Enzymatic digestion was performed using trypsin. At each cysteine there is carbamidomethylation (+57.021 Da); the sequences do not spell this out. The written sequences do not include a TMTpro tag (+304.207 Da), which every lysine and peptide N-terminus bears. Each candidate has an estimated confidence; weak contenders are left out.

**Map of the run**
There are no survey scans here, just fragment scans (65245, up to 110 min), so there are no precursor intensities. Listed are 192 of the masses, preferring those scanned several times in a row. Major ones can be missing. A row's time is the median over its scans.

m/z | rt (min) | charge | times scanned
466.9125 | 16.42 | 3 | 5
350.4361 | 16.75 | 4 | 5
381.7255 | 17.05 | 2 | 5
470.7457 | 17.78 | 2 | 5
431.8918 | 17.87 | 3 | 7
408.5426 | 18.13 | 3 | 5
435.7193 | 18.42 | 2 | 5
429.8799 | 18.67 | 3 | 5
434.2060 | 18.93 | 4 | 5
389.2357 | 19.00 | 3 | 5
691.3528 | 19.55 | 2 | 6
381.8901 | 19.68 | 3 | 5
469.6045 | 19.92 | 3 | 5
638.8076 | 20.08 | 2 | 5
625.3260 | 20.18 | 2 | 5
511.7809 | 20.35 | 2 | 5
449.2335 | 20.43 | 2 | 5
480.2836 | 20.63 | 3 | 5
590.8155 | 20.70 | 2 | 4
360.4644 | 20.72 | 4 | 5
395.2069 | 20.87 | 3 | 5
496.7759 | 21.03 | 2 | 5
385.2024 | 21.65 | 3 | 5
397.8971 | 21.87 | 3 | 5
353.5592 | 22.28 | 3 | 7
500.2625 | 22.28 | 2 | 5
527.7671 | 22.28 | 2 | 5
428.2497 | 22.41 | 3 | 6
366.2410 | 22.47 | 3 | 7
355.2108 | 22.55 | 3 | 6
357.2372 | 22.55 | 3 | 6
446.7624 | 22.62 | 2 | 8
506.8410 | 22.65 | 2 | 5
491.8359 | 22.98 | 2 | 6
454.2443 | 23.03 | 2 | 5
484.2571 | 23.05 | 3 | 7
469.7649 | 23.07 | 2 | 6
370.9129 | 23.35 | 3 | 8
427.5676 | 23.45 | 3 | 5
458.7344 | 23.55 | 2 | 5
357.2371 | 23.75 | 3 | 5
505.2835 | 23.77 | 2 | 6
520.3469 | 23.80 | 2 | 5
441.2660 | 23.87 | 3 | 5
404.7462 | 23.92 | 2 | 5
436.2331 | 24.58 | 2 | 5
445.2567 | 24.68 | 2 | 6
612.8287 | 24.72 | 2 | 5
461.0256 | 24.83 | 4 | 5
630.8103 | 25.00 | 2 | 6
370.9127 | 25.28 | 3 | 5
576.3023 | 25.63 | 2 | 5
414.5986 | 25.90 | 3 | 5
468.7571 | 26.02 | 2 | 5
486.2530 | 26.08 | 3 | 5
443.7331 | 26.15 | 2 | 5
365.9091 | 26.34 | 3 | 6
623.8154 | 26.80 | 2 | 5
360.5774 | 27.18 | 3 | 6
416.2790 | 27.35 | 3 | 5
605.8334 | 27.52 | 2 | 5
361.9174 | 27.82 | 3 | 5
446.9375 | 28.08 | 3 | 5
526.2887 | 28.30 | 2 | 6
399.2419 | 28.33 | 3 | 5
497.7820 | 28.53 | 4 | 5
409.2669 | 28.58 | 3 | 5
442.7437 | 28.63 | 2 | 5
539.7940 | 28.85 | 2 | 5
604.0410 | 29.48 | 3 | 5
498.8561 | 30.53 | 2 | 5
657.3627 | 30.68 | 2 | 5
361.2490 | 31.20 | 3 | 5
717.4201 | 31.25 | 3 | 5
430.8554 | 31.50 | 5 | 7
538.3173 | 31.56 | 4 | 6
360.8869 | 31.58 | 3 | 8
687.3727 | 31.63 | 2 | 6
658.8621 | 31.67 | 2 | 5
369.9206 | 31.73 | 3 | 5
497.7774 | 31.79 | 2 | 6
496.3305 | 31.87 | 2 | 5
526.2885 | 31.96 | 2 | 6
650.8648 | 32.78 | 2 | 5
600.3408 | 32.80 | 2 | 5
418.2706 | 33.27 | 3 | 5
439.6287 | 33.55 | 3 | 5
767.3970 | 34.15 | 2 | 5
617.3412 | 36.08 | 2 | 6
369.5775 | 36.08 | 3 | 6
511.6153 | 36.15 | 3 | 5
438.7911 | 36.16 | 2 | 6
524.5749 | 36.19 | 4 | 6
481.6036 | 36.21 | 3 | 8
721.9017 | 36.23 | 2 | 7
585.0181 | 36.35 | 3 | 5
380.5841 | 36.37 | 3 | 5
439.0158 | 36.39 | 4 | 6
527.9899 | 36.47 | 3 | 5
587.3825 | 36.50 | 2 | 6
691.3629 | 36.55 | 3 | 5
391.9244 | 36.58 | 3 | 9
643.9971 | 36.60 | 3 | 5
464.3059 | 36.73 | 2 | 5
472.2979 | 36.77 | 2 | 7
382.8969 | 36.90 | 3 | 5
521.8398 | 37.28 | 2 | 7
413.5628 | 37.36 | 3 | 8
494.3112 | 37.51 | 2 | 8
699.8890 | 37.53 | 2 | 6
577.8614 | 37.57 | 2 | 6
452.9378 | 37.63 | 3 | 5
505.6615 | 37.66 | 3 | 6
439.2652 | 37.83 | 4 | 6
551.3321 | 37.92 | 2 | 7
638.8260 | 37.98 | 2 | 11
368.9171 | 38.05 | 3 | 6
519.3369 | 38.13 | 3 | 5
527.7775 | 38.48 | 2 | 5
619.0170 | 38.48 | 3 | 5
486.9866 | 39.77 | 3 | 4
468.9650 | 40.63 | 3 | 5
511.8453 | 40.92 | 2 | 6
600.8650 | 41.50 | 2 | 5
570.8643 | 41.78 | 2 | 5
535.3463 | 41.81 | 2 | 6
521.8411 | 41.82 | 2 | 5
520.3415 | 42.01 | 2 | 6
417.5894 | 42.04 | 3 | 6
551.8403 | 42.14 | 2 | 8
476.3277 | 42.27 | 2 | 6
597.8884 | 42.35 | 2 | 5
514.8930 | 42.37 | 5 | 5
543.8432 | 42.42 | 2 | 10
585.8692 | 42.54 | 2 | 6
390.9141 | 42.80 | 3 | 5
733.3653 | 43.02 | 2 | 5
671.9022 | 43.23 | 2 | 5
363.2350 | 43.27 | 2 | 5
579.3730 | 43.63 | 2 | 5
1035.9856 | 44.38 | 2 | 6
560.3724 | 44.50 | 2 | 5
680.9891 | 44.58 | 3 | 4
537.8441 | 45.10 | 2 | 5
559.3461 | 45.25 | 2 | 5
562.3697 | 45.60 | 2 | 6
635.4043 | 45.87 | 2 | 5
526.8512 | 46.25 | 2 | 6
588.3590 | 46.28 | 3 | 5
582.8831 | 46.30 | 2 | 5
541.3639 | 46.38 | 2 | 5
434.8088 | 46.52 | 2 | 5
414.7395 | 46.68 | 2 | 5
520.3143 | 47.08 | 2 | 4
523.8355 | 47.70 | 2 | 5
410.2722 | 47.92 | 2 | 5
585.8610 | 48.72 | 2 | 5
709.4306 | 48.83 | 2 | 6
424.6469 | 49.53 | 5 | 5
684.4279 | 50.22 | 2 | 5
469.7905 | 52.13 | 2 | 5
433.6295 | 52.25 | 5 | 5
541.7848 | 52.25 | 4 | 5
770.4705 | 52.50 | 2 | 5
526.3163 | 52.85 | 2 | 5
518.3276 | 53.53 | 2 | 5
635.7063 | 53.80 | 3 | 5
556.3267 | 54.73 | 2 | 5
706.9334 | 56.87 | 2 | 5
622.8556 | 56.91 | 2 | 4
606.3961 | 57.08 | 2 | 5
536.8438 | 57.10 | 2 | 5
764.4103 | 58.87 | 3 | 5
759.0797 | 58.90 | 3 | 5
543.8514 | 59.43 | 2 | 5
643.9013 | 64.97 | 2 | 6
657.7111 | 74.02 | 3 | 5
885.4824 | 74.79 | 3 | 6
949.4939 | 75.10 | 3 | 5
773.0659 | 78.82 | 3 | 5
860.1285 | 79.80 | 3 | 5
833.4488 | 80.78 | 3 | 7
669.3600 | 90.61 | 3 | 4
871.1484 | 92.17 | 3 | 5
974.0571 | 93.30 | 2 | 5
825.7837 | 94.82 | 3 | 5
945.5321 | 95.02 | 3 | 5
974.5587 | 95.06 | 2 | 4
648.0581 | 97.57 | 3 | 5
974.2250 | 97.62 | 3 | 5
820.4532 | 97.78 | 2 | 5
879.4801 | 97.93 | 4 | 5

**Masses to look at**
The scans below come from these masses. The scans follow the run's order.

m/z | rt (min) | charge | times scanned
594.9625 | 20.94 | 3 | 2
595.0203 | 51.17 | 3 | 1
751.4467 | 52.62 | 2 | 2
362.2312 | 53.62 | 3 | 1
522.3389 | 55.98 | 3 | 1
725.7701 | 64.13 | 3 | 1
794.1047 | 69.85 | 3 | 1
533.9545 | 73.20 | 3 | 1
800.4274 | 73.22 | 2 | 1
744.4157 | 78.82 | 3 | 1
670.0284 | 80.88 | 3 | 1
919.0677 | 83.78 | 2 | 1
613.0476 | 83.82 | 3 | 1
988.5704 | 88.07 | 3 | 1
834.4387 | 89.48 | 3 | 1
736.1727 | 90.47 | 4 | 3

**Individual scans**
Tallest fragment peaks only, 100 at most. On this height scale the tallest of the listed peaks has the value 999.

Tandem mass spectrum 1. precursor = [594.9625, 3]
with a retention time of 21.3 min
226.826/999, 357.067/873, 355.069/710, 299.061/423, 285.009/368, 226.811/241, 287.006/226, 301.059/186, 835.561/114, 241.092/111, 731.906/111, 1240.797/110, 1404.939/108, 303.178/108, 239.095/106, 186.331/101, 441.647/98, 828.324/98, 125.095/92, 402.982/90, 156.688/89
What each peak is: no ion series assigned
Best candidate: no peptide assigned

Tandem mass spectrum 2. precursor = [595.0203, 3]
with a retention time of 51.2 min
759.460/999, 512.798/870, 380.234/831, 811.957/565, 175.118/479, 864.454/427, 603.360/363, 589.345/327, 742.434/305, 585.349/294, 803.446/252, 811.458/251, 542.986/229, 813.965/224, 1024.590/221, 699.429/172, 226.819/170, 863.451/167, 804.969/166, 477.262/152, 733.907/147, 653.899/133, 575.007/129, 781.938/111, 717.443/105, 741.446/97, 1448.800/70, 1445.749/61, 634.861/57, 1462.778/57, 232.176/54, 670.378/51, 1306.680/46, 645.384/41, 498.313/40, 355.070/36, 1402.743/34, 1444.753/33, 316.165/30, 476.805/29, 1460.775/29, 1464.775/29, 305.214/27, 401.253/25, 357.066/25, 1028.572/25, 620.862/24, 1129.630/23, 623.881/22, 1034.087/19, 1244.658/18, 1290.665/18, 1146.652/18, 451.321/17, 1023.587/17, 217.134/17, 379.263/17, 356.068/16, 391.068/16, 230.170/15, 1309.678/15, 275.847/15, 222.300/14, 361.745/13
What each peak is:
175.118: y1
759.460: y6
380.234: y6++
653.899: y8++
477.262: b2
1024.590: b4
512.798: b4++
634.861: b6++
670.378: b7++
804.969: b9++
498.313: y4-NH3
645.384: y5-NH3
742.434: y6-NH3
589.345: p-NH3+++
316.165: PFA internal
585.349: PFALR internal
305.214: tag ion
Best candidate: GDKDPFALRR
Estimated probability: 0.99

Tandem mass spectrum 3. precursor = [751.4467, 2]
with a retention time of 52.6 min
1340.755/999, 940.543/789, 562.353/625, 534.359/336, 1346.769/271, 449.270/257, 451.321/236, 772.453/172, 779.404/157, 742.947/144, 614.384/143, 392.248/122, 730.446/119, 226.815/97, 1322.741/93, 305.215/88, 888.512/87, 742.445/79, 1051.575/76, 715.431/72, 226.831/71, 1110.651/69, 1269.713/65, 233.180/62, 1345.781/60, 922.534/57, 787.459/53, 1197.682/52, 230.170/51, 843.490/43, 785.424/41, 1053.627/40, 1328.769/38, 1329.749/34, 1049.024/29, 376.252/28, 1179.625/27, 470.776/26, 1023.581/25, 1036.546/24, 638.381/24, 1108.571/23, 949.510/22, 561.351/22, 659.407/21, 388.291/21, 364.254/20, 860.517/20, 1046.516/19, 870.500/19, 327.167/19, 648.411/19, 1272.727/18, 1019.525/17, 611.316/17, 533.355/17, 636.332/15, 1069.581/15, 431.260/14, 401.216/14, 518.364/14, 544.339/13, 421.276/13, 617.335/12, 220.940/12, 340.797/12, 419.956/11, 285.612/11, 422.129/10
What each peak is:
451.321: y1
614.384: y2
715.431: y3
772.453: y4
843.490: y5
940.543: y6
470.776: y6++
1053.627: y7
1110.651: y8
392.248: b1
449.270: b2
562.353: b3
659.407: b4
730.446: b5
787.459: b6
888.512: b7
1051.575: b8
922.534: y6-H2O
431.260: b2-H2O
544.339: b3-H2O
870.500: b7-H2O
364.254: a1
421.276: a2
534.359: a3
860.517: a7
1023.581: a8
742.445: p-H2O++
327.167: PAGT internal
305.215: tag ion
Best candidate: SGLPAGTYK
Estimated probability: 0.99

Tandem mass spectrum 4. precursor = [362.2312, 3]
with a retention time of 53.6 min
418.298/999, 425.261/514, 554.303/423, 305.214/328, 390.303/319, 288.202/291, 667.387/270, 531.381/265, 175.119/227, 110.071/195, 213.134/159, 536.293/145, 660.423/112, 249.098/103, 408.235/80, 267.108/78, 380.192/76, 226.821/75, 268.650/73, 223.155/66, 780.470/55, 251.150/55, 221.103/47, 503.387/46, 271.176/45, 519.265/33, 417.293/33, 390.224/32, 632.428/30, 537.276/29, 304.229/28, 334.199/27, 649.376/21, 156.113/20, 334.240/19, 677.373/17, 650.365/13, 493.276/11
What each peak is:
175.119: y1
288.202: y2
667.387: y7
334.199: y7++
418.298: b1
271.176: y2-NH3
650.365: y7-NH3
390.303: a1
380.192: PGAGP internal
493.276: PGAGPL internal
305.214: tag ion
Best candidate: LPGAGPLR
Estimated probability: 0.40

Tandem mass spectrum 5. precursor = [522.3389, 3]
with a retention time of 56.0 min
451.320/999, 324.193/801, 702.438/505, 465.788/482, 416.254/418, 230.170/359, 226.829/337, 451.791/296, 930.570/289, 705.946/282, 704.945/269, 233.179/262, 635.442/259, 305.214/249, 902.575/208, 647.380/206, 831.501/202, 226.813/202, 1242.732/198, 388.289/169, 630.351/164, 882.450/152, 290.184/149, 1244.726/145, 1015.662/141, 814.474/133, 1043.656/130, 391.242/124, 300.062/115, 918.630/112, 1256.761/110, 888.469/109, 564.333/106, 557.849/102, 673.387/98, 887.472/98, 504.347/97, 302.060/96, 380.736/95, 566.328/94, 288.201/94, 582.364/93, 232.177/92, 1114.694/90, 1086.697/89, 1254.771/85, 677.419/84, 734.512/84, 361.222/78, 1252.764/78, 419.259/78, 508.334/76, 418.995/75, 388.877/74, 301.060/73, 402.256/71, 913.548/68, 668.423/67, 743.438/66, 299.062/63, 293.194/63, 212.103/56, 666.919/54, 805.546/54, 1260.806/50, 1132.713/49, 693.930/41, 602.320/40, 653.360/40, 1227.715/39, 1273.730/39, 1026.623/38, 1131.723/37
What each peak is:
451.320: y1
635.442: y3
734.512: y4
805.546: y5
918.630: y6
647.380: b3
324.193: b3++
380.736: b4++
831.501: b5
416.254: b5++
930.570: b6
465.788: b6++
1043.656: b7
1114.694: b8
557.849: b8++
504.347: y2-H2O
630.351: b3-NH3
743.438: b4-NH3
814.474: b5-NH3
913.548: b6-NH3
1026.623: b7-NH3
902.575: a6
1015.662: a7
1086.697: a8
305.214: tag ion
Best candidate: RADIAVIAK
Estimated probability: 0.99

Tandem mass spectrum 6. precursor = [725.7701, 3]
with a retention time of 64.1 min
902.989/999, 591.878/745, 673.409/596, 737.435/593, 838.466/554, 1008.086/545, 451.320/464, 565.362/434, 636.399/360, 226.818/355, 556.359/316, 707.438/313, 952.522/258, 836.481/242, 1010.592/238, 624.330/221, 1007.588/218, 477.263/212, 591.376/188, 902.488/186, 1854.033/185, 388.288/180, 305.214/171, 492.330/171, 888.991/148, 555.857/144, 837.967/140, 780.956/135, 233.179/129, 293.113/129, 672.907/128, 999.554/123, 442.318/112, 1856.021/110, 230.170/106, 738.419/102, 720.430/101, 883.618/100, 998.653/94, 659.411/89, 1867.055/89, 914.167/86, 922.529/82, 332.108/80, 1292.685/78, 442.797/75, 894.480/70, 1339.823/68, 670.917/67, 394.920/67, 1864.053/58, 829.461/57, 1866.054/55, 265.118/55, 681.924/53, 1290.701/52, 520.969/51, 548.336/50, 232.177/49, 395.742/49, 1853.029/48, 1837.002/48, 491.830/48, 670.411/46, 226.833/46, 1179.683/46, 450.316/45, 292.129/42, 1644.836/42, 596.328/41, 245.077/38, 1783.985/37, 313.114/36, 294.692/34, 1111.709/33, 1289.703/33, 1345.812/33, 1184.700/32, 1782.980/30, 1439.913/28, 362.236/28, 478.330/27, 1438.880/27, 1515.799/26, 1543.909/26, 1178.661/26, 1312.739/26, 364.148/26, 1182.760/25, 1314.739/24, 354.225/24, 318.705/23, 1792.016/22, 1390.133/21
What each peak is:
451.320: y1
883.618: y2
442.318: y2++
998.653: y3
1339.823: y6
670.411: y6++
1438.880: y7
362.236: b1
477.263: b2
624.330: b3
836.481: b5
1292.685: b9
596.328: a3
305.214: tag ion
670.917: y6++ M+1
Best candidate: GDFIVNQVN(deam)KK
Estimated probability: 0.70
Alternatives: GDFIVN(deam)QVNKK [0.05]
The fragments leave the site open.

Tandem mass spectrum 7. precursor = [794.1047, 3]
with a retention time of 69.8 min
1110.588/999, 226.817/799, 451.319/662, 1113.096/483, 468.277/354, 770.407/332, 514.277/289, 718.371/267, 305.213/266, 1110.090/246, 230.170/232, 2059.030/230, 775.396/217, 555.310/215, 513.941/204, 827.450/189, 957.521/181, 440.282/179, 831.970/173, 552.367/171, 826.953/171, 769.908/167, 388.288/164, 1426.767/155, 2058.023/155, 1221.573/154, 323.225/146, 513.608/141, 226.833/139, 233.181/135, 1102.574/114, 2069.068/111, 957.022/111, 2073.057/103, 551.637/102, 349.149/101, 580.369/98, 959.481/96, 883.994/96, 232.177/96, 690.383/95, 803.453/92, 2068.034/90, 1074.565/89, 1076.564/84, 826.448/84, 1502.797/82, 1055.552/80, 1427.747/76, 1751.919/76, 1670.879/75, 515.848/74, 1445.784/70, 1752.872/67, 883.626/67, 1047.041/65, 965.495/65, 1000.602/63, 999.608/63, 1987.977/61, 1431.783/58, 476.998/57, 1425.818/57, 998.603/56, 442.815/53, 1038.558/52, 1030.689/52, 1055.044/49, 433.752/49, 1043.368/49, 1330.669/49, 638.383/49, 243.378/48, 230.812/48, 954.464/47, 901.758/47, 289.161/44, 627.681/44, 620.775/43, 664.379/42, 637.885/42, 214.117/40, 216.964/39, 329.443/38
What each peak is:
451.319: y1
883.626: y2
1030.689: y3
515.848: y3++
580.369: y4++
637.885: y5++
803.453: y8++
831.970: y9++
957.022: y11++
468.277: b1
555.310: b2
718.371: b3
775.396: b4
959.481: b6
1221.573: b8
965.495: b11++
440.282: a1
690.383: a3
305.213: tag ion
638.383: y5++ M+1
957.521: y11++ M+1
Best candidate: YSYGPSFDEFKK
Estimated probability: 0.99

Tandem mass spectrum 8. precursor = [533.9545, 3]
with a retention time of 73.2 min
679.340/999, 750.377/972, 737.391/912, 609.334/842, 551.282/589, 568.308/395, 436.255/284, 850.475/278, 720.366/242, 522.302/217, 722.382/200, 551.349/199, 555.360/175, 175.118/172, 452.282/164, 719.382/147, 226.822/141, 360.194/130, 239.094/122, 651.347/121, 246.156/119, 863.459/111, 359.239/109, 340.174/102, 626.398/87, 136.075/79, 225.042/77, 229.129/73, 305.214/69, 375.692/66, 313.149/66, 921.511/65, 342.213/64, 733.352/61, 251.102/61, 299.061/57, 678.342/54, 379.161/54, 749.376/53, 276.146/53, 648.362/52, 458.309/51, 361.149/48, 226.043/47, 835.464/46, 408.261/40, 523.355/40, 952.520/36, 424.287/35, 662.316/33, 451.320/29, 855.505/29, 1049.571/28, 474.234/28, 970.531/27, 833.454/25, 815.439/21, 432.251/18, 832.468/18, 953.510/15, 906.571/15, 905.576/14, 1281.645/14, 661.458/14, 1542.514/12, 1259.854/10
What each peak is:
175.118: y1
246.156: y2
359.239: y3
522.302: y4
609.334: y5
737.391: y6
850.475: y7
921.511: y8
1049.571: y9
436.255: b1
551.282: b2
679.340: b3
750.377: b4
863.459: b5
229.129: y2-NH3
342.213: y3-NH3
719.382: y6-H2O
720.366: y6-NH3
360.194: y6-H2O++
832.468: y7-H2O
833.454: y7-NH3
662.316: b3-NH3
733.352: b4-NH3
408.261: a1
651.347: a3
722.382: a4
835.464: a5
251.102: SY internal
361.149: QSY-H2O internal
379.161: QSY internal
136.075: imm. Y
305.214: tag ion
Best candidate: MDQALQSYLAR
Estimated probability: 0.99

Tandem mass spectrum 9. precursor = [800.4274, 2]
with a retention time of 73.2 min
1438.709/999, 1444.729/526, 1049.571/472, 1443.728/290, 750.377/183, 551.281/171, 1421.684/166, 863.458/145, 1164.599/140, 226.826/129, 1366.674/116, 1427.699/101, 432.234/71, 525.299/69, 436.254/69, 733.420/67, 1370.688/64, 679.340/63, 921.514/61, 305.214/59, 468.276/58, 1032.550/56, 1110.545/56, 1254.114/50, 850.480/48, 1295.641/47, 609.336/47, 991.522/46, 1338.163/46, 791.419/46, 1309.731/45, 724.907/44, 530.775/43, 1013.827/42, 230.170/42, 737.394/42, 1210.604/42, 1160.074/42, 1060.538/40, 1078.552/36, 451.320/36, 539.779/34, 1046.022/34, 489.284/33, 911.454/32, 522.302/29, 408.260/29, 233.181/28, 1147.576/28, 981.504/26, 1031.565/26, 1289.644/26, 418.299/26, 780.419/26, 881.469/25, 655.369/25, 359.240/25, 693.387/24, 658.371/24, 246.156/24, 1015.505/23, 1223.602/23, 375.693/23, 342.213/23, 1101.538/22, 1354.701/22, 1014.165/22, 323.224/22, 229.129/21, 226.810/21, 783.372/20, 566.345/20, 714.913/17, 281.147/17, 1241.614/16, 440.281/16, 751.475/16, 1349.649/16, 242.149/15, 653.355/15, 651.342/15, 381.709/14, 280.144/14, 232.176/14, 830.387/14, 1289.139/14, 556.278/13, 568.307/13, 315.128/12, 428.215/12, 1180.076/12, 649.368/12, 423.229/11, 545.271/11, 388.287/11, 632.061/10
Same neutral mass as scan 8, at another charge and at about the same time. Recurring here: scan 8's y2, y3, y4, y5, y6, y7, y8 and y9.
What each peak is:
246.156: y2
359.240: y3
522.302: y4
609.336: y5
737.394: y6
850.480: y7
921.514: y8
1049.571: y9
1164.599: y10
436.254: b1
551.281: b2
679.340: b3
750.377: b4
863.458: b5
991.522: b6
1078.552: b7
1241.614: b8
1354.701: b9
229.129: y2-NH3
342.213: y3-NH3
1031.565: y9-H2O
1032.550: y9-NH3
1147.576: y10-NH3
1060.538: b7-H2O
1223.602: b8-H2O
408.260: a1
651.342: a3
791.419: p-H2O++
315.128: DQA internal
428.215: DQAL internal
305.214: tag ion
Best candidate: MDQALQSYLAR
Estimated probability: 0.99

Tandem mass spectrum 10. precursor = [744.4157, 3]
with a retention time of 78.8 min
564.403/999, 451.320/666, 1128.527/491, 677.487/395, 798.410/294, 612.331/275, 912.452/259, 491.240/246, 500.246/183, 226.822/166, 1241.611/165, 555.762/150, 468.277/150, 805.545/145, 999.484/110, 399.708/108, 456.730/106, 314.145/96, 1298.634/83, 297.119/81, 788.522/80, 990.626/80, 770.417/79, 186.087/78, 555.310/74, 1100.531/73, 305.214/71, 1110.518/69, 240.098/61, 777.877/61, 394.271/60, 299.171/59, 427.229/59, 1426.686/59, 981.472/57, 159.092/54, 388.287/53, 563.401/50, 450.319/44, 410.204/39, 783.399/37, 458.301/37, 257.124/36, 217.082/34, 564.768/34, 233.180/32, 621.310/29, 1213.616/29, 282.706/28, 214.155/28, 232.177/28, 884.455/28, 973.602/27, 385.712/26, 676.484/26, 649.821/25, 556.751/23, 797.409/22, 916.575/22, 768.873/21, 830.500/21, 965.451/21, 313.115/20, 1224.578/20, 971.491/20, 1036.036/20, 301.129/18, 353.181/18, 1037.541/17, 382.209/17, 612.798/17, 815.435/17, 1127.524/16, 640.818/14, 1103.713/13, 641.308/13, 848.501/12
What each peak is:
451.320: y1
564.403: y2
282.706: y2++
677.487: y3
805.545: y4
990.626: y6
1103.713: y7
468.277: b1
555.310: b2
612.331: b3
798.410: b4
912.452: b5
999.484: b6
1128.527: b7
1241.611: b8
1298.634: b9
1426.686: b10
788.522: y4-NH3
916.575: y5-NH3
973.602: y6-NH3
981.472: b6-H2O
1110.518: b7-H2O
1224.578: b8-NH3
770.417: a4
884.455: a5
971.491: a6
1100.531: a7
1213.616: a8
186.087: GQ internal
217.082: SE internal
257.124: QQ internal
299.171: LGQ internal
301.129: WN internal
314.145: GQQ internal
427.229: LGQQ internal
159.092: imm. W
305.214: tag ion
Best candidate: YSGWNSELGQQILK
Estimated probability: 0.99

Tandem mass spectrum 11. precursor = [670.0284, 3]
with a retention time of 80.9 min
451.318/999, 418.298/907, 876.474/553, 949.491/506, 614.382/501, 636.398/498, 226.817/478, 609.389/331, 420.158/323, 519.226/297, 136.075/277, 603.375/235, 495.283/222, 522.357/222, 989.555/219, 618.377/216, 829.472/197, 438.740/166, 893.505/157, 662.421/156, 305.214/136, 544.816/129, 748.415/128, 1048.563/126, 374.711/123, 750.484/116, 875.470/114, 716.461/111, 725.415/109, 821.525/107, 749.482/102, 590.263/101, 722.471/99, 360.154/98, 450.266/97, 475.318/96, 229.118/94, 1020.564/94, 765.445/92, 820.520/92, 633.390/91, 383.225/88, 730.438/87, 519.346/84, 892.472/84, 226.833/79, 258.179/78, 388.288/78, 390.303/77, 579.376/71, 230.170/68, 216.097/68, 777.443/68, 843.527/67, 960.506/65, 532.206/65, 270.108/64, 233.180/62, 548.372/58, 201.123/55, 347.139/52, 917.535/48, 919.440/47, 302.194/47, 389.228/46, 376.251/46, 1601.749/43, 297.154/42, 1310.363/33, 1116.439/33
What each peak is:
451.318: y1
614.382: y2
829.472: y4
960.506: y5
418.298: b1
662.421: b3
777.443: b4
892.472: b5
949.491: b6
1048.563: b7
725.415: y3-NH3
390.303: a1
1020.564: a7
347.139: MSQ internal
360.154: PFD internal
532.206: PFDDG internal
136.075: imm. Y
305.214: tag ion
Best candidate: LPFDDGVMSQYK
Estimated probability: 0.99

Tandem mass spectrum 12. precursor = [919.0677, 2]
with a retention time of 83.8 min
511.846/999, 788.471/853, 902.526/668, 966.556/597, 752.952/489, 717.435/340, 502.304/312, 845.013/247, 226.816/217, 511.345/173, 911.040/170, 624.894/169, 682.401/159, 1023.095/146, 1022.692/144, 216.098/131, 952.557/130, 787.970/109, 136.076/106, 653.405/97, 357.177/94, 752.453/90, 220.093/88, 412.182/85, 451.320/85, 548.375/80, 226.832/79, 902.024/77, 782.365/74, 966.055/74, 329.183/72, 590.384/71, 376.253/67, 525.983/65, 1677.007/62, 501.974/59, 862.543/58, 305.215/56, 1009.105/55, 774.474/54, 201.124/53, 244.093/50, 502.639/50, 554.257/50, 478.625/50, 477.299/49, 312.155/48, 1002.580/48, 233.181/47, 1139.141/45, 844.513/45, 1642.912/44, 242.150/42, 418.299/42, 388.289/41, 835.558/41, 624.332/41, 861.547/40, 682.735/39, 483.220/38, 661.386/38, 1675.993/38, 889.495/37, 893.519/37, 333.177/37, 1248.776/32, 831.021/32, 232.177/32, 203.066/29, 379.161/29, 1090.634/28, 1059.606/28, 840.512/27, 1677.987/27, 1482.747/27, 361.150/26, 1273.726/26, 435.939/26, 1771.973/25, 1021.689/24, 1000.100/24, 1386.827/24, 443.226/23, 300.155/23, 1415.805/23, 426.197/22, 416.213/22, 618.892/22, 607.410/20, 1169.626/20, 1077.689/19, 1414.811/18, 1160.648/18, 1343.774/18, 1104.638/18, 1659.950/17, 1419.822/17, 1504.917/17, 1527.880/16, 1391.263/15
What each peak is:
451.320: y1
835.558: y5
1077.689: y7
1419.822: y10
418.299: b1
661.386: b3
889.495: b5
1002.580: b6
1059.606: b7
1160.648: b8
1273.726: b9
1386.827: b10
305.215: tag ion
Best candidate: LENVEIGTILK
Estimated probability: 0.90

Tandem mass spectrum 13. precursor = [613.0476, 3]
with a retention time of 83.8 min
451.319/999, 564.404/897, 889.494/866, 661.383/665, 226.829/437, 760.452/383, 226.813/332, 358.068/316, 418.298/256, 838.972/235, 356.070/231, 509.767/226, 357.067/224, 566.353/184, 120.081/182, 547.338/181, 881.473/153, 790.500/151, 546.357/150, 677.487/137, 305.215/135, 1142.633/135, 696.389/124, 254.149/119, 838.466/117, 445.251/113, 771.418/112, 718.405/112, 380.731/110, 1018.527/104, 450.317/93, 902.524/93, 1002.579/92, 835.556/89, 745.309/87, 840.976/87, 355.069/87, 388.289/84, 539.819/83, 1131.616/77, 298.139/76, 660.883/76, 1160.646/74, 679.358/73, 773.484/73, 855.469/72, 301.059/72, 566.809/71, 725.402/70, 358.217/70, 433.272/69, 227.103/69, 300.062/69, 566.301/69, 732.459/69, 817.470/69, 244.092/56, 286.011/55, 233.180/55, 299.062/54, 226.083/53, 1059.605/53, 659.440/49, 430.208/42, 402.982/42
Same neutral mass as scan 12, at another charge and at about the same time. Shared peaks include scan 12's b1, b3, b5, b6, b7, b8, y1 and y5.
What each peak is:
451.319: y1
564.404: y2
677.487: y3
835.556: y5
418.298: b1
547.338: b2
661.383: b3
760.452: b4
889.494: b5
1002.579: b6
1059.605: b7
1160.646: b8
1142.633: b8-H2O
732.459: a4
226.083: EN-H2O internal
244.092: EN internal
305.215: tag ion
Best candidate: LENVEIGTILK
Estimated probability: 0.99

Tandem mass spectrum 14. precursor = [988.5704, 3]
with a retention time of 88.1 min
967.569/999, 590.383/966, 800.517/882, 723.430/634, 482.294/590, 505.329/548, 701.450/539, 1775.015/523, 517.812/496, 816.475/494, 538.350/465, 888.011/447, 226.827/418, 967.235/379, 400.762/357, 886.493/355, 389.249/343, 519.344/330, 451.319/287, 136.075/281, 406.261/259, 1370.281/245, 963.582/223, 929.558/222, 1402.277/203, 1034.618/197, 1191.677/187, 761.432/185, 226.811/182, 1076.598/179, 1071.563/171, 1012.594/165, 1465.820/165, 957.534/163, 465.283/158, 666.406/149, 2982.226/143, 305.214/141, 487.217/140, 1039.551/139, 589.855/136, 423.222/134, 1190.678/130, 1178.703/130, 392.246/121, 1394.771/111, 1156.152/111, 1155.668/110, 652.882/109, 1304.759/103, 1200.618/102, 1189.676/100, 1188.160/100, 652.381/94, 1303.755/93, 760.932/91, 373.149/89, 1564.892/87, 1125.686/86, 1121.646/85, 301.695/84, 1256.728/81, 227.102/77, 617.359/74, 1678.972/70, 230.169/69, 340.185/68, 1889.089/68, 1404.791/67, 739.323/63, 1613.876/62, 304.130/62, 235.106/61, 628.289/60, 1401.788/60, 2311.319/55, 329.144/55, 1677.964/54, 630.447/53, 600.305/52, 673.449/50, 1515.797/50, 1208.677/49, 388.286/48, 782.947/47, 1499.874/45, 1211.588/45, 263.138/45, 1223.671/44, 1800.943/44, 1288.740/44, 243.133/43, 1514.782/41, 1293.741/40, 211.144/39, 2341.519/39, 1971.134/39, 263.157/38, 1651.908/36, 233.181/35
What each peak is:
389.249: y3
617.359: y5
1178.703: y7
589.855: y7++
1394.771: y9
1465.820: y10
1564.892: y11
782.947: y11++
1677.964: y12
1775.015: y13
888.011: y13++
406.261: b1
519.344: b2
590.383: b3
816.475: b5
929.558: b6
1076.598: b7
1189.676: b8
1971.134: y15-CH4SO
1012.594: b7-CH4SO
1125.686: b8-CH4SO
967.235: p-CH4SO+++
340.185: PEI internal
482.294: PLVAT internal
487.217: PEIM(ox) internal
600.305: PEIM(ox)I internal
305.214: tag ion
967.569: p-CH4SO+++ M+1
1190.678: b8 M+1
1191.677: b8 M+2
1678.972: y12 M+1
Best candidate: TLAPEIM(ox)IPLVATDKELDTLR
Estimated probability: 0.99
Probably mixed in: SIPVVYASSIQAELENAYGQSK/3 at m/z 988.21, with y1 451.319, b2 505.329, y2 538.350, y3 666.406, b4 701.450, y4 723.430, b5 800.517, y5 886.493, y6 957.534, b6 963.582, b7 1034.618, b8 1121.646, y8 1200.618, b9 1208.677

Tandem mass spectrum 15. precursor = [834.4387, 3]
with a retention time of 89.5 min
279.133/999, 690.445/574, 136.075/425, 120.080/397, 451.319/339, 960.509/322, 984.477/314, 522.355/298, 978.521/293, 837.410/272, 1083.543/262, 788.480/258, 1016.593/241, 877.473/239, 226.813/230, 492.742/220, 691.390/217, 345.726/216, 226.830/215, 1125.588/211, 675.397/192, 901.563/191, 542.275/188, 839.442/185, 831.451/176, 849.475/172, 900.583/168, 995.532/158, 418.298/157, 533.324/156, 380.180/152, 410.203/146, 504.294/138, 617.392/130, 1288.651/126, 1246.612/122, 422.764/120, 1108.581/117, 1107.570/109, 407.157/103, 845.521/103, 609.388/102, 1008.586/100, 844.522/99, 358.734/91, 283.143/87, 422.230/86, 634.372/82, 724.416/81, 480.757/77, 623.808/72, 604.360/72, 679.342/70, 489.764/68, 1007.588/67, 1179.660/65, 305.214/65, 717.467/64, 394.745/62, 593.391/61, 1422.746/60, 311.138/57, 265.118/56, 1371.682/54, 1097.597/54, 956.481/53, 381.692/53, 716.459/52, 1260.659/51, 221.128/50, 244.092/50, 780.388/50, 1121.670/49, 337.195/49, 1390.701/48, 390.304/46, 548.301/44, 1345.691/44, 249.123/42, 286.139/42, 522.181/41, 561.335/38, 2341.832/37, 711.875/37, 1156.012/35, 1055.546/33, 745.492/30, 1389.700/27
What each peak is:
451.319: y1
522.355: y2
609.388: y3
724.416: y4
839.442: y5
995.532: y7
548.301: b2
679.342: b3
780.388: b4
837.410: b5
984.477: b6
1083.543: b7
1246.612: b8
956.481: a6
1055.546: a7
120.080: imm. F
136.075: imm. Y
305.214: tag ion
Best candidate: NEMTGFVYFLGVDDSAK
Estimated probability: 0.90

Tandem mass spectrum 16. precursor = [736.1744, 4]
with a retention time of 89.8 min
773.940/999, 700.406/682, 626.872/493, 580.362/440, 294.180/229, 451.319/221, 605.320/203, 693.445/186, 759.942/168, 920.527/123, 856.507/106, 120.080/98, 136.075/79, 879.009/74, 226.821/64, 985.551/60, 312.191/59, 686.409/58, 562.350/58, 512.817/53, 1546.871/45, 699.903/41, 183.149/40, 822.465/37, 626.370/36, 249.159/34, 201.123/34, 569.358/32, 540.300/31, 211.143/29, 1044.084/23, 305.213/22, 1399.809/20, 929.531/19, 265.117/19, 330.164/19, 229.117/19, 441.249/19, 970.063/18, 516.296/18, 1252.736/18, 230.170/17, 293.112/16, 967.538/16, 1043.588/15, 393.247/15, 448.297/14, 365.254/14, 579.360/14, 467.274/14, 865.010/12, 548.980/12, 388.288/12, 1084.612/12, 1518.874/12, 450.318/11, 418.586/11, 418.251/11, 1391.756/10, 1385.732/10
What each peak is:
451.319: y1
580.362: y2
693.445: y3
856.507: y4
985.551: y5
1084.612: y6
448.297: b3++
512.817: b4++
569.358: b5++
1252.736: b6
626.872: b6++
1399.809: b7
700.406: b7++
1546.871: b8
773.940: b8++
822.465: b9++
879.009: b10++
929.531: b11++
1043.588: b13++
562.350: y2-H2O
967.538: y5-H2O
920.527: b11-H2O++
970.063: b12-H2O++
1518.874: a8
183.149: PL-CO internal
201.123: TV internal
211.143: PL internal
229.117: LD internal
265.117: EY-CO internal
293.112: EY internal
294.180: PLT-H2O internal
312.191: PLT internal
330.164: SEL internal
540.300: PLTVE internal
120.080: imm. F
136.075: imm. Y
305.213: tag ion
1044.084: b13++ M+1
Best candidate: KASELDFFPLTVEYIEK
Estimated probability: 0.99

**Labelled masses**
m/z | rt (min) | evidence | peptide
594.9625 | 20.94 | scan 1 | no label
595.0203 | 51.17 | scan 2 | GDKDPFALRR
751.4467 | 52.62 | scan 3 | SGLPAGTYK
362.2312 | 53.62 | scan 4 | LPGAGPLR (only a guess)
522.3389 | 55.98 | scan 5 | RADIAVIAK
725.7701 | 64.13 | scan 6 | GDFIVNQVN(deam)KK (uncertain)
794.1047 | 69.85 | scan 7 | YSYGPSFDEFKK
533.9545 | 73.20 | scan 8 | MDQALQSYLAR
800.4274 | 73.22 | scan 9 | MDQALQSYLAR
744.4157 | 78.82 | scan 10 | YSGWNSELGQQILK
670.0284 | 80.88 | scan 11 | LPFDDGVMSQYK
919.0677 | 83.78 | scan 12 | LENVEIGTILK
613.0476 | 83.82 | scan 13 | LENVEIGTILK
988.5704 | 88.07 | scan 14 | TLAPEIM(ox)IPLVATDKELDTLR
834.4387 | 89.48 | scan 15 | NEMTGFVYFLGVDDSAK
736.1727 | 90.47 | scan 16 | KASELDFFPLTVEYIEK